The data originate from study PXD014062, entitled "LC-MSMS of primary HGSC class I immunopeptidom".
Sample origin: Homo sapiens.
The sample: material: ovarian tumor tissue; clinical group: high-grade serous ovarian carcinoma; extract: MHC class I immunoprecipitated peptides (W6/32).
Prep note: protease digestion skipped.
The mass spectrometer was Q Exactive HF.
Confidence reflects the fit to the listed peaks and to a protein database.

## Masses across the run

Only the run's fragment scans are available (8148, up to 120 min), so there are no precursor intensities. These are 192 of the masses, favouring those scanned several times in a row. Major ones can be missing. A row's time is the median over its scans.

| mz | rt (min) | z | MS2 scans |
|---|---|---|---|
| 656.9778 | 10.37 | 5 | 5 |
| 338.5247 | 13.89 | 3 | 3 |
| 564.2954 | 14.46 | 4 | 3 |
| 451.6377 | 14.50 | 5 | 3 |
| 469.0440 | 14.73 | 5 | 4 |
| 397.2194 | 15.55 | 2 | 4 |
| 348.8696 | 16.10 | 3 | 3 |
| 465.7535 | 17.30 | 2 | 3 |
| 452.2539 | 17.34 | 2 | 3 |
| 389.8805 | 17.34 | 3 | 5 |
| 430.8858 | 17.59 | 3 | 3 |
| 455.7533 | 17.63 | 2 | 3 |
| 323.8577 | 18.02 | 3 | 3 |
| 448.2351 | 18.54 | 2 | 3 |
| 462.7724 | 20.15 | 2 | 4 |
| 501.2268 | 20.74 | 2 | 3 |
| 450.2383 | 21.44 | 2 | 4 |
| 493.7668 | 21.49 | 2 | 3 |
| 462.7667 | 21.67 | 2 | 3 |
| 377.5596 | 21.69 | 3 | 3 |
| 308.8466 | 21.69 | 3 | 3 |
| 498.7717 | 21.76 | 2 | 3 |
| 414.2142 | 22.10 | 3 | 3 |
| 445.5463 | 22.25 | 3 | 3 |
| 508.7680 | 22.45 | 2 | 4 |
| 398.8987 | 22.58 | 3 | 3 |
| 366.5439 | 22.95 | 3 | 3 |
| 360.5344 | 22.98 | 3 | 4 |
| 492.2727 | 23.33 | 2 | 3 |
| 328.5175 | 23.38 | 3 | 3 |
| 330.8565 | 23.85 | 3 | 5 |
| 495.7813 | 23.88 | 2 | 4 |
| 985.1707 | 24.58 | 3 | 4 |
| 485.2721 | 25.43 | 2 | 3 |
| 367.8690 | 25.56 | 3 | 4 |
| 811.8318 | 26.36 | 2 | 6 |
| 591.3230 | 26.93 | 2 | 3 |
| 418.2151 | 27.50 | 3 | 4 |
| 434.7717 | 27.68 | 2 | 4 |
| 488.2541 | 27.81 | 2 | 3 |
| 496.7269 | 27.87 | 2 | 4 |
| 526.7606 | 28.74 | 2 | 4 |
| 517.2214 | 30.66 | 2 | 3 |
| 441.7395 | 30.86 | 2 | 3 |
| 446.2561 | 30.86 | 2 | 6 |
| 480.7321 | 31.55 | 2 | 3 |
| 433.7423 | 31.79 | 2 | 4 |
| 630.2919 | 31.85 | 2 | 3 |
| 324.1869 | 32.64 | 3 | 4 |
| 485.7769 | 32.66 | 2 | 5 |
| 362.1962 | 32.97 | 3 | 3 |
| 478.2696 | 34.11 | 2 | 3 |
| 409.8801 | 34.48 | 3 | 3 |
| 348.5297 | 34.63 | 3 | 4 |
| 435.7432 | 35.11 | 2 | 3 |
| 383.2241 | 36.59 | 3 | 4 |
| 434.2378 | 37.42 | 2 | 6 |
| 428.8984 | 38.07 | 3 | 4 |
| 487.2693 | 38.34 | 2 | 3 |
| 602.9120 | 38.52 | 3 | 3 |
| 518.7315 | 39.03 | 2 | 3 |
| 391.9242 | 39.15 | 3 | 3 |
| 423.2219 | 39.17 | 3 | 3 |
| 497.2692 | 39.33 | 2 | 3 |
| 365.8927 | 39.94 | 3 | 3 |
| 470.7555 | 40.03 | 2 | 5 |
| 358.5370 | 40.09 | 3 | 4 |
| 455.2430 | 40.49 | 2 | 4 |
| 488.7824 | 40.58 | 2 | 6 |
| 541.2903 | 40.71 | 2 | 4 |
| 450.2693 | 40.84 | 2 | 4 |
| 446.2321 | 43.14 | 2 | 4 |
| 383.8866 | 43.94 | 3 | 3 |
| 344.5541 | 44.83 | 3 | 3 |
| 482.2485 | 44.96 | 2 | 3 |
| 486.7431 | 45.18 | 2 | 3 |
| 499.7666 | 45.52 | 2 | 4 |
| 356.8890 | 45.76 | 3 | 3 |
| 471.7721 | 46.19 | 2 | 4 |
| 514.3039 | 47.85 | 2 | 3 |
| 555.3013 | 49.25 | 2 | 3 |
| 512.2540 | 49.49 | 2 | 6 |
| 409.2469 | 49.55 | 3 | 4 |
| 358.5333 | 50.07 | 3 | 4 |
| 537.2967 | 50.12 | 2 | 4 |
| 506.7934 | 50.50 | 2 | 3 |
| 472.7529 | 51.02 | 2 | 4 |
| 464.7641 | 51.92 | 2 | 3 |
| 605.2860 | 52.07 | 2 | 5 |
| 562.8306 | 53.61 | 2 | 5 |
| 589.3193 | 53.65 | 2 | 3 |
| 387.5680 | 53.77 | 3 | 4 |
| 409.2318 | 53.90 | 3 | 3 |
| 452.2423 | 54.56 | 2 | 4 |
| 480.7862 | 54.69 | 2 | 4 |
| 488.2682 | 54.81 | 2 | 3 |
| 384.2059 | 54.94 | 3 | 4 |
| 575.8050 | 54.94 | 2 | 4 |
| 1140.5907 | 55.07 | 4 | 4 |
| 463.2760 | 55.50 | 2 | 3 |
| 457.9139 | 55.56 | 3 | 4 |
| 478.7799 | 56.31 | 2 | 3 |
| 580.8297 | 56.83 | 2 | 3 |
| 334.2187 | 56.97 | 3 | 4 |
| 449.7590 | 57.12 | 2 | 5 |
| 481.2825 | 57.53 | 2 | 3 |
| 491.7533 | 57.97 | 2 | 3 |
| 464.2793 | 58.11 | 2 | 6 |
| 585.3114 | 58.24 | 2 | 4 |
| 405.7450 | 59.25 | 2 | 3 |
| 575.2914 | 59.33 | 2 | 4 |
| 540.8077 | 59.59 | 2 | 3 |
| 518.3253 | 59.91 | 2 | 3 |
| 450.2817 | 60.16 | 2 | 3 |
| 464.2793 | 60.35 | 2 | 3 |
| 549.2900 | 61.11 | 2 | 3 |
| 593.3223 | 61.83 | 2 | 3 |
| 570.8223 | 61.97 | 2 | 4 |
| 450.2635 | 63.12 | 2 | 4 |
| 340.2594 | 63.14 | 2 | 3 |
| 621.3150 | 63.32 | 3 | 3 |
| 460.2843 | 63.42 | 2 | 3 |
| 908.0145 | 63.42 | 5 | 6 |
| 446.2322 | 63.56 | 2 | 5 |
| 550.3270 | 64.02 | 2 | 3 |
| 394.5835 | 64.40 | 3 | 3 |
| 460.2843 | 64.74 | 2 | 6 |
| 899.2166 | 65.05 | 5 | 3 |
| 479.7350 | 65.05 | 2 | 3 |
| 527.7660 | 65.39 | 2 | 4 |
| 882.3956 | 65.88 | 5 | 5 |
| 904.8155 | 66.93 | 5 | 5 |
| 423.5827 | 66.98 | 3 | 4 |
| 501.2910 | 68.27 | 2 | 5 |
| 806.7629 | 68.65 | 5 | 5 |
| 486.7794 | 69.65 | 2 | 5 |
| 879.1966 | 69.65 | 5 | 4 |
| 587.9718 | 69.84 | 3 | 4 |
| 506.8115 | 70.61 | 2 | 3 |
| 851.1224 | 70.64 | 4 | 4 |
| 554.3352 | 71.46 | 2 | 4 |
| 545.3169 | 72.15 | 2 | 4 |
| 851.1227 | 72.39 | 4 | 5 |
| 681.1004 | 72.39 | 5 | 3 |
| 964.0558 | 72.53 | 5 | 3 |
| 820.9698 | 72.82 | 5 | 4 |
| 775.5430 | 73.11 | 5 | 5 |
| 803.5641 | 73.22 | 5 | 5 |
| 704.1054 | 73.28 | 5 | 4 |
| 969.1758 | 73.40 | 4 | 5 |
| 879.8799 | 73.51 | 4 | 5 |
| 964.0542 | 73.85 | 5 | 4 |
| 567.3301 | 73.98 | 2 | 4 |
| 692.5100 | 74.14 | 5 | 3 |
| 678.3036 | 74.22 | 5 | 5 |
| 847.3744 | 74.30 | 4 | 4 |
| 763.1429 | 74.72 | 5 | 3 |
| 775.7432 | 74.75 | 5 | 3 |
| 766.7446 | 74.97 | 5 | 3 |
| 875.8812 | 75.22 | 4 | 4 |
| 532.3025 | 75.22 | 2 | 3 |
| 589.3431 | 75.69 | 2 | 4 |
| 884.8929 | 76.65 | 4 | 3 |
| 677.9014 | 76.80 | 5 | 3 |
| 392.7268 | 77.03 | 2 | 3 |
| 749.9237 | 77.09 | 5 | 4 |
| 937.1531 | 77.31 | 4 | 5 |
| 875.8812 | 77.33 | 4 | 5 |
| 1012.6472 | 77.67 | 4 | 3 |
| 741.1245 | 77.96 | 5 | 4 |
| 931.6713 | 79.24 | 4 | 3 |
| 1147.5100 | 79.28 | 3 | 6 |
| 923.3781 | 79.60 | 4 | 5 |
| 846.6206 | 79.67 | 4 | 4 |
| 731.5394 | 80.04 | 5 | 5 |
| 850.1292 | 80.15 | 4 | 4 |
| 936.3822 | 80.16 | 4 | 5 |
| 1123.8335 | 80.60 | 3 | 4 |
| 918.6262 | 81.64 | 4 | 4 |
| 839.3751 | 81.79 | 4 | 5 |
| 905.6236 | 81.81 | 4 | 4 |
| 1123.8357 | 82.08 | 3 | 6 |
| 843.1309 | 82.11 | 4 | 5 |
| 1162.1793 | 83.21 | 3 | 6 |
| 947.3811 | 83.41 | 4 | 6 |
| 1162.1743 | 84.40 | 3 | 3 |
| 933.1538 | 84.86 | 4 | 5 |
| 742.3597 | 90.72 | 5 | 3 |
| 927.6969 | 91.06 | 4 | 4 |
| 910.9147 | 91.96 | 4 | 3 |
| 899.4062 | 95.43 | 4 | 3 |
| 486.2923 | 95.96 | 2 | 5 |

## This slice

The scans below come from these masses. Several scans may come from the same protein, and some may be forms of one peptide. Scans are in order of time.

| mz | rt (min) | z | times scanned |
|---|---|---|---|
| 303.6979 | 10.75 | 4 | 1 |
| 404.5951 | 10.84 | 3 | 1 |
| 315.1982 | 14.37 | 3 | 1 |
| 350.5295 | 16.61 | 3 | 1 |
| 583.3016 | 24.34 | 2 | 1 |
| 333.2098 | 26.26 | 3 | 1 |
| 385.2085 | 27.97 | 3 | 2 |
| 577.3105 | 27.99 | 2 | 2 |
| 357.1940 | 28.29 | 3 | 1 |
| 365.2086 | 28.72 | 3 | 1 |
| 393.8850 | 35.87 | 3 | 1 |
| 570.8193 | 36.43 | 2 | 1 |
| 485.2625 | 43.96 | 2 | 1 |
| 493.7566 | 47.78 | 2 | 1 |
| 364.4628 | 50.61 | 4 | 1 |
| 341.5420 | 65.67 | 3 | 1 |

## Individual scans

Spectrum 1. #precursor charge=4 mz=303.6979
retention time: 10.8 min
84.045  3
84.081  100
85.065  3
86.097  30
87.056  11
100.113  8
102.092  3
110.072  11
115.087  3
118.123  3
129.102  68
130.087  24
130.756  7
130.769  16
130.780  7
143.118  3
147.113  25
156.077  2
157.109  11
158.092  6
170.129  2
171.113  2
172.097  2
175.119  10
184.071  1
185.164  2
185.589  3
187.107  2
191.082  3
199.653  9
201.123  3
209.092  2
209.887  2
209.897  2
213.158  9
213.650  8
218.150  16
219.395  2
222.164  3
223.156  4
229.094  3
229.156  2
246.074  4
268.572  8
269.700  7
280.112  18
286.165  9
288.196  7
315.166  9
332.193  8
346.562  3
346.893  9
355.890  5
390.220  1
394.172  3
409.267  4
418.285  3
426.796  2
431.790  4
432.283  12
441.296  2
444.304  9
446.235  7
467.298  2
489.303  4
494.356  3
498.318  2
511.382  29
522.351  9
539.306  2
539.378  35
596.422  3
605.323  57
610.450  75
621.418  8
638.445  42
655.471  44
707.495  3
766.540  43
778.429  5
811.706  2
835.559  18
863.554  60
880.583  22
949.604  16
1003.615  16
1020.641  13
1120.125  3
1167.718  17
Marked peaks: 147.113 = y_1, 218.150 = y_2, 332.193 = y_3, 446.235 = y_4, 157.109 = b_2++, 213.650 = b_3++, 539.378 = b_4, 638.445 = b_5, 766.540 = b_6, 880.583 = b_7, 355.890 = b_9+++, 129.102 = y_1-H2O, 130.087 = y_1-NH3, 201.123 = y_2-NH3, 315.166 = y_3-NH3, 409.267 = b_3-NH3, 522.351 = b_4-NH3, 621.418 = b_5-NH3, 863.554 = b_7-NH3, 431.790 = b_7-H2O++, 432.283 = b_7-NH3++, 489.303 = b_8-NH3++, 511.382 = a_4, 610.450 = a_5, 84.081 = immonium K-NH3, 86.097 = immonium L/I, 87.056 = immonium N
Ranking:
  RRIIVKNNAK 99%

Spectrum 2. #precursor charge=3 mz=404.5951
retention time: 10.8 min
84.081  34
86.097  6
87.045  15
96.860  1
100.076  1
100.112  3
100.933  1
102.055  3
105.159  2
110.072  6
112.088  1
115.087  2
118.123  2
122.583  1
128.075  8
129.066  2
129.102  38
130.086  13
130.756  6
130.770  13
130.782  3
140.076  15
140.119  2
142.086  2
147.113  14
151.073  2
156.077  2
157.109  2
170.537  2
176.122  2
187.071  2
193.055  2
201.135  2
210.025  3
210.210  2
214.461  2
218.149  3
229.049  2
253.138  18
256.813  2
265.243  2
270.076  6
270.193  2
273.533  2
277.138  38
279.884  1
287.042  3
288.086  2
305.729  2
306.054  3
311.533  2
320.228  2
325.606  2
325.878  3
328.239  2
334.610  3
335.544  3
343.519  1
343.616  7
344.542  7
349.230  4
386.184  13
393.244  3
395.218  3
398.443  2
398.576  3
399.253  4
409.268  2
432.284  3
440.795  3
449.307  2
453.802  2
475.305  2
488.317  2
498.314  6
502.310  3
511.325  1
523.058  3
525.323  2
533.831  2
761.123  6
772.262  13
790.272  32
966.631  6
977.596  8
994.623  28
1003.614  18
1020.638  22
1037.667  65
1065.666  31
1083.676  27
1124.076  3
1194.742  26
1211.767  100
Same neutral mass as scan 1, at another charge and at about the same time. Shared peaks include that scan's b_2++, y_1 and y_2.
Marked peaks: 147.113 = y_1, 218.149 = y_2, 157.109 = b_2++, 270.193 = b_4++, 440.795 = b_7++, 994.623 = b_8, 1065.666 = b_9, 129.102 = y_1-H2O, 130.086 = y_1-NH3, 409.268 = b_3-NH3, 432.284 = b_7-NH3++, 977.596 = b_8-NH3, 966.631 = a_8, 1037.667 = a_9, 1211.767 = precursor, 84.081 = immonium K-NH3, 86.097 = immonium L/I, 112.088 = immonium R-NH3
Ranking:
  RRIIVKNNAK 90%

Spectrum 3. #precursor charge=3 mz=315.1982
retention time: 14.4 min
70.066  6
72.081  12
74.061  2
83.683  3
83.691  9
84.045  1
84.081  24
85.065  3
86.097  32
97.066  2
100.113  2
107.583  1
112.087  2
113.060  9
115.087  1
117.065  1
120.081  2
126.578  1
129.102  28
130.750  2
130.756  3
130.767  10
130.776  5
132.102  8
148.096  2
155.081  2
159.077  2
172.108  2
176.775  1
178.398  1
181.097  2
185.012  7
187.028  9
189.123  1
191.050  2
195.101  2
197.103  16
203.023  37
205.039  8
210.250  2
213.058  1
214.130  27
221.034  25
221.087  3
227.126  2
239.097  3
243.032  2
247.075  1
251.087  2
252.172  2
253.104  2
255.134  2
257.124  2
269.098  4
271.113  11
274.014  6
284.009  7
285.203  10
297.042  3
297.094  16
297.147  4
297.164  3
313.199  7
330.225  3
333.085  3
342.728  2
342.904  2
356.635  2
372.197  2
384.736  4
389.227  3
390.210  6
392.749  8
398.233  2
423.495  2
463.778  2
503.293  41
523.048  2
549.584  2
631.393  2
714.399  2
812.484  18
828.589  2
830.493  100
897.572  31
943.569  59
Marked peaks: 132.102 = y_1, 189.123 = y_2, 503.293 = y_5, 631.393 = y_6, 214.130 = b_2, 313.199 = b_3, 812.484 = b_8, 197.103 = b_2-NH3, 148.096 = b_3-H2O++, 398.233 = b_8-NH3++, 285.203 = a_3, 372.197 = internal GRTG, 72.081 = immonium V, 74.061 = immonium T, 84.081 = immonium K-NH3, 86.097 = immonium L/I, 112.087 = immonium R-NH3
Ranking:
  GRVKGRTGL 98%

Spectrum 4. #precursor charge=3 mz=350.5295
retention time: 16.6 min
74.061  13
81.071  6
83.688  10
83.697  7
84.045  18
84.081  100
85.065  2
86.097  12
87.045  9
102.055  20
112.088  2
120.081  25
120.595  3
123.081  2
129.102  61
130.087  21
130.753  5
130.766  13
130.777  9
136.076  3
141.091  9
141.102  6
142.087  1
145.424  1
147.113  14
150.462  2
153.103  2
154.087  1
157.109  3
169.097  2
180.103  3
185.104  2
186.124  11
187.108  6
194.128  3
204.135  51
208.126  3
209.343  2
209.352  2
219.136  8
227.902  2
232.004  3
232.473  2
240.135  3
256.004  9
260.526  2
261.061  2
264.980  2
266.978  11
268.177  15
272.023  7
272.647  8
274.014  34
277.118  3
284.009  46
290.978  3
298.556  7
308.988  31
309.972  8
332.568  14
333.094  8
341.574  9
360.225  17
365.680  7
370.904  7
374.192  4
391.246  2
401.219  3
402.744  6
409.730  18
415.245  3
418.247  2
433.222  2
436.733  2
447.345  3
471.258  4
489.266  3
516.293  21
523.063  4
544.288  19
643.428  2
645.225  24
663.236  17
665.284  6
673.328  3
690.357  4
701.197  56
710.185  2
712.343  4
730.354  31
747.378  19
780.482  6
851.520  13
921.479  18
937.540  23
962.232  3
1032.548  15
Marked peaks: 147.113 = y_1, 74.061 = y_1++, 204.135 = y_2, 360.225 = y_4, 489.266 = y_5, 921.479 = y_8, 690.357 = b_5, 747.378 = b_6, 374.192 = b_6++, 129.102 = y_1-H2O, 130.087 = y_1-NH3, 186.124 = y_2-H2O, 187.108 = y_2-NH3, 471.258 = y_5-H2O, 268.177 = b_2-NH3, 415.245 = b_3-NH3, 208.126 = b_3-NH3++, 544.288 = b_4-NH3, 272.647 = b_4-NH3++, 673.328 = b_5-NH3, 730.354 = b_6-NH3, 365.680 = b_6-NH3++, 433.222 = internal RFE, 84.045 = immonium E-H2O, 84.081 = immonium K-NH3, 102.055 = immonium E, 112.088 = immonium R-NH3, 120.081 = immonium F
Ranking:
  KRFEEGVGK 99%

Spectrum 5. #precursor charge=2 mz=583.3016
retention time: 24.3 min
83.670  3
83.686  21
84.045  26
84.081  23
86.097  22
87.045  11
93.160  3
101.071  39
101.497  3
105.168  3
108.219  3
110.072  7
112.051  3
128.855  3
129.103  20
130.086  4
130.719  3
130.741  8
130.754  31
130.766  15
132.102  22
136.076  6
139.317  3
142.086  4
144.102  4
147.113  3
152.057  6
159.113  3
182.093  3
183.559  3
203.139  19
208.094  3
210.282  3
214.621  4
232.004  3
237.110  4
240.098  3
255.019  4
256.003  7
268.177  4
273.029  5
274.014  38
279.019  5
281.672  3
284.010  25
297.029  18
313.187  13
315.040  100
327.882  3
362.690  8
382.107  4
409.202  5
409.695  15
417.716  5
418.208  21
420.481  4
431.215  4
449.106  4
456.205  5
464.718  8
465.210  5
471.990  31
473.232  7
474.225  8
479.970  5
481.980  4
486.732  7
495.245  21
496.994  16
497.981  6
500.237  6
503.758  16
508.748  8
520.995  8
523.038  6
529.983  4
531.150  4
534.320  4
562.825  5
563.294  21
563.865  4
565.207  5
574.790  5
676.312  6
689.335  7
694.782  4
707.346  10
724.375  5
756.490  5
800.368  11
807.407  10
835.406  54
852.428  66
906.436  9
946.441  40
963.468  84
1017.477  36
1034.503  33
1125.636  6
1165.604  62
Marked peaks: 132.102 = y_1, 203.139 = y_2, 563.294 = b_4, 707.346 = b_6, 835.406 = b_7, 418.208 = b_7++, 963.468 = b_8, 1034.503 = b_9, 313.187 = y_3-H2O, 268.177 = b_2-NH3, 689.335 = b_6-H2O, 409.202 = b_7-H2O++, 409.695 = b_7-NH3++, 946.441 = b_8-NH3, 473.232 = b_8-H2O++, 1017.477 = b_9-NH3, 508.748 = b_9-H2O++, 807.407 = a_7, 574.790 = precursor-NH3++, 1165.604 = precursor, 84.045 = immonium Q-NH3, 84.081 = immonium K-NH3, 86.097 = immonium L/I, 101.071 = immonium Q, 136.076 = immonium Y
Ranking:
  KRYDGSQQAL 99%

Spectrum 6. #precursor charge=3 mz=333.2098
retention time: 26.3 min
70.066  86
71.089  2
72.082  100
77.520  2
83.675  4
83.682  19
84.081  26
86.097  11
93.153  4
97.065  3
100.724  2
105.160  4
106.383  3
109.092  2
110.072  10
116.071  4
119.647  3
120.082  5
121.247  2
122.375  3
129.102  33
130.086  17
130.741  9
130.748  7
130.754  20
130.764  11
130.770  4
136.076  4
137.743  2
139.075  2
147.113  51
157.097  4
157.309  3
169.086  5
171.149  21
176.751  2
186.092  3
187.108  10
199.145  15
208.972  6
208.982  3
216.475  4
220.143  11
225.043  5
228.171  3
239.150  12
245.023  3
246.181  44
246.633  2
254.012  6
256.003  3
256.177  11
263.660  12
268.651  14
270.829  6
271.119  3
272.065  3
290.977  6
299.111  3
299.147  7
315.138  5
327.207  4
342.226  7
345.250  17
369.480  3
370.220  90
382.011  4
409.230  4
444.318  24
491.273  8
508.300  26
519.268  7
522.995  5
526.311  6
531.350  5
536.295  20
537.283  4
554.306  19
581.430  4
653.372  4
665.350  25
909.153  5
Marked peaks: 147.113 = y_1, 246.181 = y_2, 345.250 = y_3, 444.318 = y_4, 531.350 = y_5, 256.177 = b_2, 370.220 = b_3, 554.306 = b_5, 653.372 = b_6, 129.102 = y_1-H2O, 130.086 = y_1-NH3, 228.171 = y_2-H2O, 239.150 = b_2-NH3, 536.295 = b_5-H2O, 537.283 = b_5-NH3, 268.651 = b_5-H2O++, 342.226 = a_3, 526.311 = a_5, 327.207 = precursor-H2O+++, 171.149 = internal VV-CO, 187.108 = internal SV, 199.145 = internal VV, 70.066 = immonium P, 72.082 = immonium V, 84.081 = immonium K-NH3
Ranking:
  VRNPSVVVK 99%

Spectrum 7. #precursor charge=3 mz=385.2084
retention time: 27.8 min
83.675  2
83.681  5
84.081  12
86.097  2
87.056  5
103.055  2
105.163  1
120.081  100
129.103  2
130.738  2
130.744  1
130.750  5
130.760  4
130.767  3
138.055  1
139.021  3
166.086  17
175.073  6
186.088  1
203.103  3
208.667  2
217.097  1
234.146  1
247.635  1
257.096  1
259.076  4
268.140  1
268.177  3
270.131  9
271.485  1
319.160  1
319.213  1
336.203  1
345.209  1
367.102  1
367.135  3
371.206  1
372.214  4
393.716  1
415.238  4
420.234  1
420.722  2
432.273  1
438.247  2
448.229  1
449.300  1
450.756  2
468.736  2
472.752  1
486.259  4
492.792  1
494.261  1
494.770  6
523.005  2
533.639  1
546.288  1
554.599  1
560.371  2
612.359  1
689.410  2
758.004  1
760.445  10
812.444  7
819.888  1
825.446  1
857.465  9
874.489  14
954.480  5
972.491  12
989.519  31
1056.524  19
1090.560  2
Marked peaks: 166.086 = y_1, 432.273 = b_3, 560.371 = b_4, 689.410 = b_5, 345.209 = b_5++, 760.445 = b_6, 874.489 = b_7, 494.770 = b_8++, 268.177 = b_2-NH3, 336.203 = b_5-H2O++, 372.214 = b_6-NH3++, 857.465 = b_7-NH3, 486.259 = b_8-NH3++, 186.088 = internal AN, 84.081 = immonium K-NH3, 87.056 = immonium N, 120.081 = immonium F
Ranking:
  KRFKEANNF 99%

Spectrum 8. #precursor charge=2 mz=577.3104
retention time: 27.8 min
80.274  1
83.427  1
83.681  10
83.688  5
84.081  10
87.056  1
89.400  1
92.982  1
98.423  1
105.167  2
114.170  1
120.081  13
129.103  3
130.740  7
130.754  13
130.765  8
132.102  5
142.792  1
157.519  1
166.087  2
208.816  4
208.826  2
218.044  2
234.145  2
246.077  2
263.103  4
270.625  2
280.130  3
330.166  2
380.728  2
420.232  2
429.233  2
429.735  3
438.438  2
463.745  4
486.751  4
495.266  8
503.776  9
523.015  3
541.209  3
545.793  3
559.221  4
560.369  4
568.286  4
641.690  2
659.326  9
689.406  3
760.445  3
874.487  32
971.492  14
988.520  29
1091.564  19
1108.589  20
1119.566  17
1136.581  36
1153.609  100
Same neutral mass as scan 7, in a different charge state and at about the same time. The peaks in common include that scan's b_4, b_5, b_6, b_7 and y_1.
Marked peaks: 166.087 = y_1, 280.130 = y_2, 560.369 = b_4, 689.406 = b_5, 760.445 = b_6, 380.728 = b_6++, 874.487 = b_7, 988.520 = b_8, 263.103 = y_2-NH3, 429.233 = b_7-NH3++, 971.492 = b_8-NH3, 1153.609 = precursor, 84.081 = immonium K-NH3, 87.056 = immonium N, 120.081 = immonium F
Ranking:
  KRFKEANNF 99%

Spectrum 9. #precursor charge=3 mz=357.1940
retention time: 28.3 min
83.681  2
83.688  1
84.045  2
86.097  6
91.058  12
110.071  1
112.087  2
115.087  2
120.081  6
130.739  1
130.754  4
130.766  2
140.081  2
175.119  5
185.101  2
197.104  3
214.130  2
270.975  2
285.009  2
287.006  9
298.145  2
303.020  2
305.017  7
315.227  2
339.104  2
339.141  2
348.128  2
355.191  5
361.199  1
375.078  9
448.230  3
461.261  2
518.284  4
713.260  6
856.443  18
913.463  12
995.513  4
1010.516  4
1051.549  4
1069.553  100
Marked peaks: 175.119 = y_1, 355.191 = y_6++, 856.443 = y_7, 214.130 = b_2, 361.199 = b_3, 448.230 = b_4, 461.261 = y_3-NH3, 518.284 = y_4-NH3, 995.513 = y_8-NH3, 197.104 = b_2-NH3, 112.087 = immonium R-NH3, 120.081 = immonium F
Ranking:
  GRFSSGFRR 99%

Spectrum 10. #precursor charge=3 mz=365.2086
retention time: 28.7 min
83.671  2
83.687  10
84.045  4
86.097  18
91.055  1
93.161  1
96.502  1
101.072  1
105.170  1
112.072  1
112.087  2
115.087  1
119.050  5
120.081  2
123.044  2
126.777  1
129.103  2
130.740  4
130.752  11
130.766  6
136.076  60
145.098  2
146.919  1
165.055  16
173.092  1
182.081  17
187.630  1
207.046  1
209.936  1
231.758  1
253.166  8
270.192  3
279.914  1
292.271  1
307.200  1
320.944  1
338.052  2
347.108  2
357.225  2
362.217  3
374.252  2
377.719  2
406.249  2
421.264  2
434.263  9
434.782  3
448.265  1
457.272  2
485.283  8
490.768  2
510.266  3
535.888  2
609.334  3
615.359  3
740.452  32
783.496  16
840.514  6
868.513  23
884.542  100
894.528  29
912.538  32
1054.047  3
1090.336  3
Marked peaks: 182.081 = y_1, 510.266 = y_4, 609.334 = y_5, 490.768 = y_8++, 270.192 = b_2, 357.225 = b_3, 485.283 = b_4, 740.452 = b_6, 406.249 = b_7++, 912.538 = b_8, 253.166 = b_2-NH3, 362.217 = b_6-NH3++, 894.528 = b_8-H2O, 884.542 = a_8, 145.098 = internal AT-CO, 173.092 = internal AT, 84.045 = immonium Q-NH3, 86.097 = immonium L/I, 101.072 = immonium Q, 112.087 = immonium R-NH3, 136.076 = immonium Y
Ranking:
  LRSQVRATY 99%

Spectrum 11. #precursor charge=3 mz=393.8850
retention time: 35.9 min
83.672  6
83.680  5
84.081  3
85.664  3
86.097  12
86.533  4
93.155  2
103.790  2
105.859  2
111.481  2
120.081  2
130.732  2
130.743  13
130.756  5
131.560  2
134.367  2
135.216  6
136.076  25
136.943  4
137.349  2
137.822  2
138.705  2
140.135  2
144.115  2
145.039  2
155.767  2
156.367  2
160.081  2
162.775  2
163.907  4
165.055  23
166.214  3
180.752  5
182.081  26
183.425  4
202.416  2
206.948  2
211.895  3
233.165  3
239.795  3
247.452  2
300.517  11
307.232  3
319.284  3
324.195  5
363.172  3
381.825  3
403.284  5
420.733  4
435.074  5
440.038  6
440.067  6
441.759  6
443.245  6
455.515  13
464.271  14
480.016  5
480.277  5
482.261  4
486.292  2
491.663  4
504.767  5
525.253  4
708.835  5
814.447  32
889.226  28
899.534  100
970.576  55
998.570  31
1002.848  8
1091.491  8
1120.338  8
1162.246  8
Marked peaks: nothing assigned
Ranking: unassigned

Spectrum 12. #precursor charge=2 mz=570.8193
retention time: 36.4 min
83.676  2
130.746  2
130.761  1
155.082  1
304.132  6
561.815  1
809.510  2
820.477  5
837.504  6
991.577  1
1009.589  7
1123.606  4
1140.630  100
Marked peaks: 304.132 = y_3, 837.504 = b_7, 991.577 = b_9, 820.477 = b_7-NH3, 809.510 = a_7, 561.815 = precursor-H2O++, 1140.630 = precursor
Ranking:
  RRIPVSQPGM 60%
  none of these 40%

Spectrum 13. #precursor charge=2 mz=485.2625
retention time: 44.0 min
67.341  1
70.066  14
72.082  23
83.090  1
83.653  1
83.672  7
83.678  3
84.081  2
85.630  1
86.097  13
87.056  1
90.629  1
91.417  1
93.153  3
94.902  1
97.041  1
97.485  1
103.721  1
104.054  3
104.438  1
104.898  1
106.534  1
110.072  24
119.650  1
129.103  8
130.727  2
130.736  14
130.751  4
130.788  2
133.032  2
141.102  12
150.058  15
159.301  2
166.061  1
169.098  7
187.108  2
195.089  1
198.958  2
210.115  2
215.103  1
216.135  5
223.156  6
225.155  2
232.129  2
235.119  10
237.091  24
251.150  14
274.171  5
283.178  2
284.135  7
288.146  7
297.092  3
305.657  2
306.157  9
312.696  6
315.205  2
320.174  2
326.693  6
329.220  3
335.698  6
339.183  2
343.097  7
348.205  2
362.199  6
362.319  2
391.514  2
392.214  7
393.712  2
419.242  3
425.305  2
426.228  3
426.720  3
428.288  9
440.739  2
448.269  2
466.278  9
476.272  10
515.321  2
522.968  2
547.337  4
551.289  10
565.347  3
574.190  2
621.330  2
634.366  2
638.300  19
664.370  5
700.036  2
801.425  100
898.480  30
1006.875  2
Marked peaks: 150.058 = y_1, 237.091 = y_2, 551.289 = y_5, 664.370 = y_6, 801.425 = y_7, 898.480 = y_8, 169.098 = b_2, 306.157 = b_3, 419.242 = b_4, 634.366 = b_6, 392.214 = y_7-H2O++, 440.739 = y_8-H2O++, 288.146 = b_3-H2O, 141.102 = a_2, 187.108 = internal VS, 216.135 = internal SK, 223.156 = internal HL-CO, 235.119 = internal PH, 251.150 = internal HL, 315.205 = internal SKV, 329.220 = internal LSK, 348.205 = internal PHL, 428.288 = internal LSKV, 466.278 = internal HLSK, 70.066 = immonium P, 72.082 = immonium V, 84.081 = immonium K-NH3, 86.097 = immonium L/I, 104.054 = immonium M, 110.072 = immonium H
Ranking:
  APHLSKVSM 95%

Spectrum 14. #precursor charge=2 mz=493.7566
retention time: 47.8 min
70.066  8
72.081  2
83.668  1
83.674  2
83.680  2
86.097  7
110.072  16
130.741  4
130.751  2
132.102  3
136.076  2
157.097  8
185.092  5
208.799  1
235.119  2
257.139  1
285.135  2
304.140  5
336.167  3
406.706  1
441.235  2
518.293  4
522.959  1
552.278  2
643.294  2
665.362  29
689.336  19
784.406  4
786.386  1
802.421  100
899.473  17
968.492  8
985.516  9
Marked peaks: 132.102 = y_1, 518.293 = y_4, 665.362 = y_5, 802.421 = y_6, 899.473 = y_7, 185.092 = b_2, 784.406 = y_6-H2O, 441.235 = y_7-H2O++, 304.140 = b_3-H2O, 157.097 = a_2, 235.119 = internal PH, 257.139 = internal HF-CO, 285.135 = internal HF, 70.066 = immonium P, 86.097 = immonium L/I, 110.072 = immonium H
Ranking:
  SPHFRETL 95%

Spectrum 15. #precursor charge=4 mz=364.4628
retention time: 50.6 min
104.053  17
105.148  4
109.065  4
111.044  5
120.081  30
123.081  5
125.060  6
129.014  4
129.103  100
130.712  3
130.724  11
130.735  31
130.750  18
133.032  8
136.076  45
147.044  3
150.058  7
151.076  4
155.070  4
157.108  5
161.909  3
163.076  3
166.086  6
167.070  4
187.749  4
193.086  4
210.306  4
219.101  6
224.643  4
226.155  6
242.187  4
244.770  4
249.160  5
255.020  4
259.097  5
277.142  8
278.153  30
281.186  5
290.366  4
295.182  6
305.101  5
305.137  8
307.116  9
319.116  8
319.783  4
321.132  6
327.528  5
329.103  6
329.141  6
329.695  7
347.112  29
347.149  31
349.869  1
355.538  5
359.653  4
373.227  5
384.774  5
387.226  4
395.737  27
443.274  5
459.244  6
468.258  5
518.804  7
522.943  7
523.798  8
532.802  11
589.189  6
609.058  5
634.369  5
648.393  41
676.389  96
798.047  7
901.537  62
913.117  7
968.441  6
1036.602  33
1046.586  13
Marked peaks: 150.058 = y_1, 278.153 = y_2, 157.108 = b_2++, 295.182 = b_4++, 676.389 = b_5, 387.226 = b_6++, 901.537 = b_7, 532.802 = b_8++, 355.538 = b_8+++, 373.227 = y_3-H2O, 459.244 = b_3-NH3, 329.695 = b_5-H2O++, 1046.586 = b_8-H2O, 523.798 = b_8-H2O++, 648.393 = a_5, 104.053 = immonium M, 136.076 = immonium Y
Ranking:
  RRYLSPKYIKM 99%

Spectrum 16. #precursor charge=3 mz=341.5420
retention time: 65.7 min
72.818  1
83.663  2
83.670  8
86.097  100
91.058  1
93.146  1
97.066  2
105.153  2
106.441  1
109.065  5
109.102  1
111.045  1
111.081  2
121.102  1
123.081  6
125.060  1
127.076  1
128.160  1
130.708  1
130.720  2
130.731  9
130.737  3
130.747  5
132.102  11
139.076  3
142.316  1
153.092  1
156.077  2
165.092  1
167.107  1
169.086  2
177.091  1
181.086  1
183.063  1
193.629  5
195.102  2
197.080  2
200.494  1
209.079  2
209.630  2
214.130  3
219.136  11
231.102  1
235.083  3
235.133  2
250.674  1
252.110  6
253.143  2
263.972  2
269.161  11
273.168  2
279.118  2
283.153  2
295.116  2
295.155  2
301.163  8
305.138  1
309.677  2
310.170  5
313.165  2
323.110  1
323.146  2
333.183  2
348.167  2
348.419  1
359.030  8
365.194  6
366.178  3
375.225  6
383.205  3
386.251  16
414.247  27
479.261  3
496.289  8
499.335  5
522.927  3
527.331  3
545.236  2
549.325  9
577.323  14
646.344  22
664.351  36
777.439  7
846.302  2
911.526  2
Marked peaks: 132.102 = y_1, 269.161 = y_2, 383.205 = y_3, 496.289 = y_4, 214.130 = b_2, 301.163 = b_3, 414.247 = b_4, 527.331 = b_5, 365.194 = y_3-H2O, 366.178 = y_3-NH3, 479.261 = y_4-NH3, 283.153 = b_3-H2O, 273.168 = a_3, 386.251 = a_4, 499.335 = a_5, 86.097 = immonium L/I
Ranking:
  GRSLIINHL 99%

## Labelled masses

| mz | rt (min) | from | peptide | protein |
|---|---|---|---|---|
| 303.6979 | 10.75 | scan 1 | RRIIVKNNAK | PRKAR2B (or a close relative) |
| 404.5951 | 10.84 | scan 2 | RRIIVKNNAK | PRKAR2B (or a close relative) |
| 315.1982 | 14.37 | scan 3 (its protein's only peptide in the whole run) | GRVKGRTGL | NUP210 (rests on one peptide) |
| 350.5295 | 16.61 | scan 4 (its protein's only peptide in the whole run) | KRFEEGVGK | EXOC8 (rests on one peptide) |
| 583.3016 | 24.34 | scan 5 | KRYDGSQQAL | NXF1 |
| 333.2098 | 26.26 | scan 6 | VRNPSVVVK | COL6A3 |
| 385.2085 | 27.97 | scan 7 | KRFKEANNF | RPL7 |
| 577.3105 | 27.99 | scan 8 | KRFKEANNF | RPL7 |
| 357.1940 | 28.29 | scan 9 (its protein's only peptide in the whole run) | GRFSSGFRR | DDIT4L (rests on one peptide) |
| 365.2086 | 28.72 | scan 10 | LRSQVRATY | COL6A3 |
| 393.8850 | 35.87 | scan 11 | not assigned | - |
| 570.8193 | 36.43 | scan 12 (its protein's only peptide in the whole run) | RRIPVSQPGM (uncertain) | YIF1B, if the peptide is right (rests on one peptide) |
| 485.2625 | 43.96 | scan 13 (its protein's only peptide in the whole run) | APHLSKVSM | ARHGAP18 (rests on one peptide) |
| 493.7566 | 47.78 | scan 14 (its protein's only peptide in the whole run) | SPHFRETL | ARHGAP26 (rests on one peptide) |
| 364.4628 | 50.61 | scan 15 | RRYLSPKYIKM | EIF4A1 |
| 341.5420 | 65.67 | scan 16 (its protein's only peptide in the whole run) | GRSLIINHL | TTC12 (rests on one peptide) |

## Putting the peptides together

- Scans 6 and 10: 2 peptides of Collagen alpha-3(VI) chain (COL6A3, P12111). These scans cover residues 1148-1156 and 3062-3070 of its 3177 residues.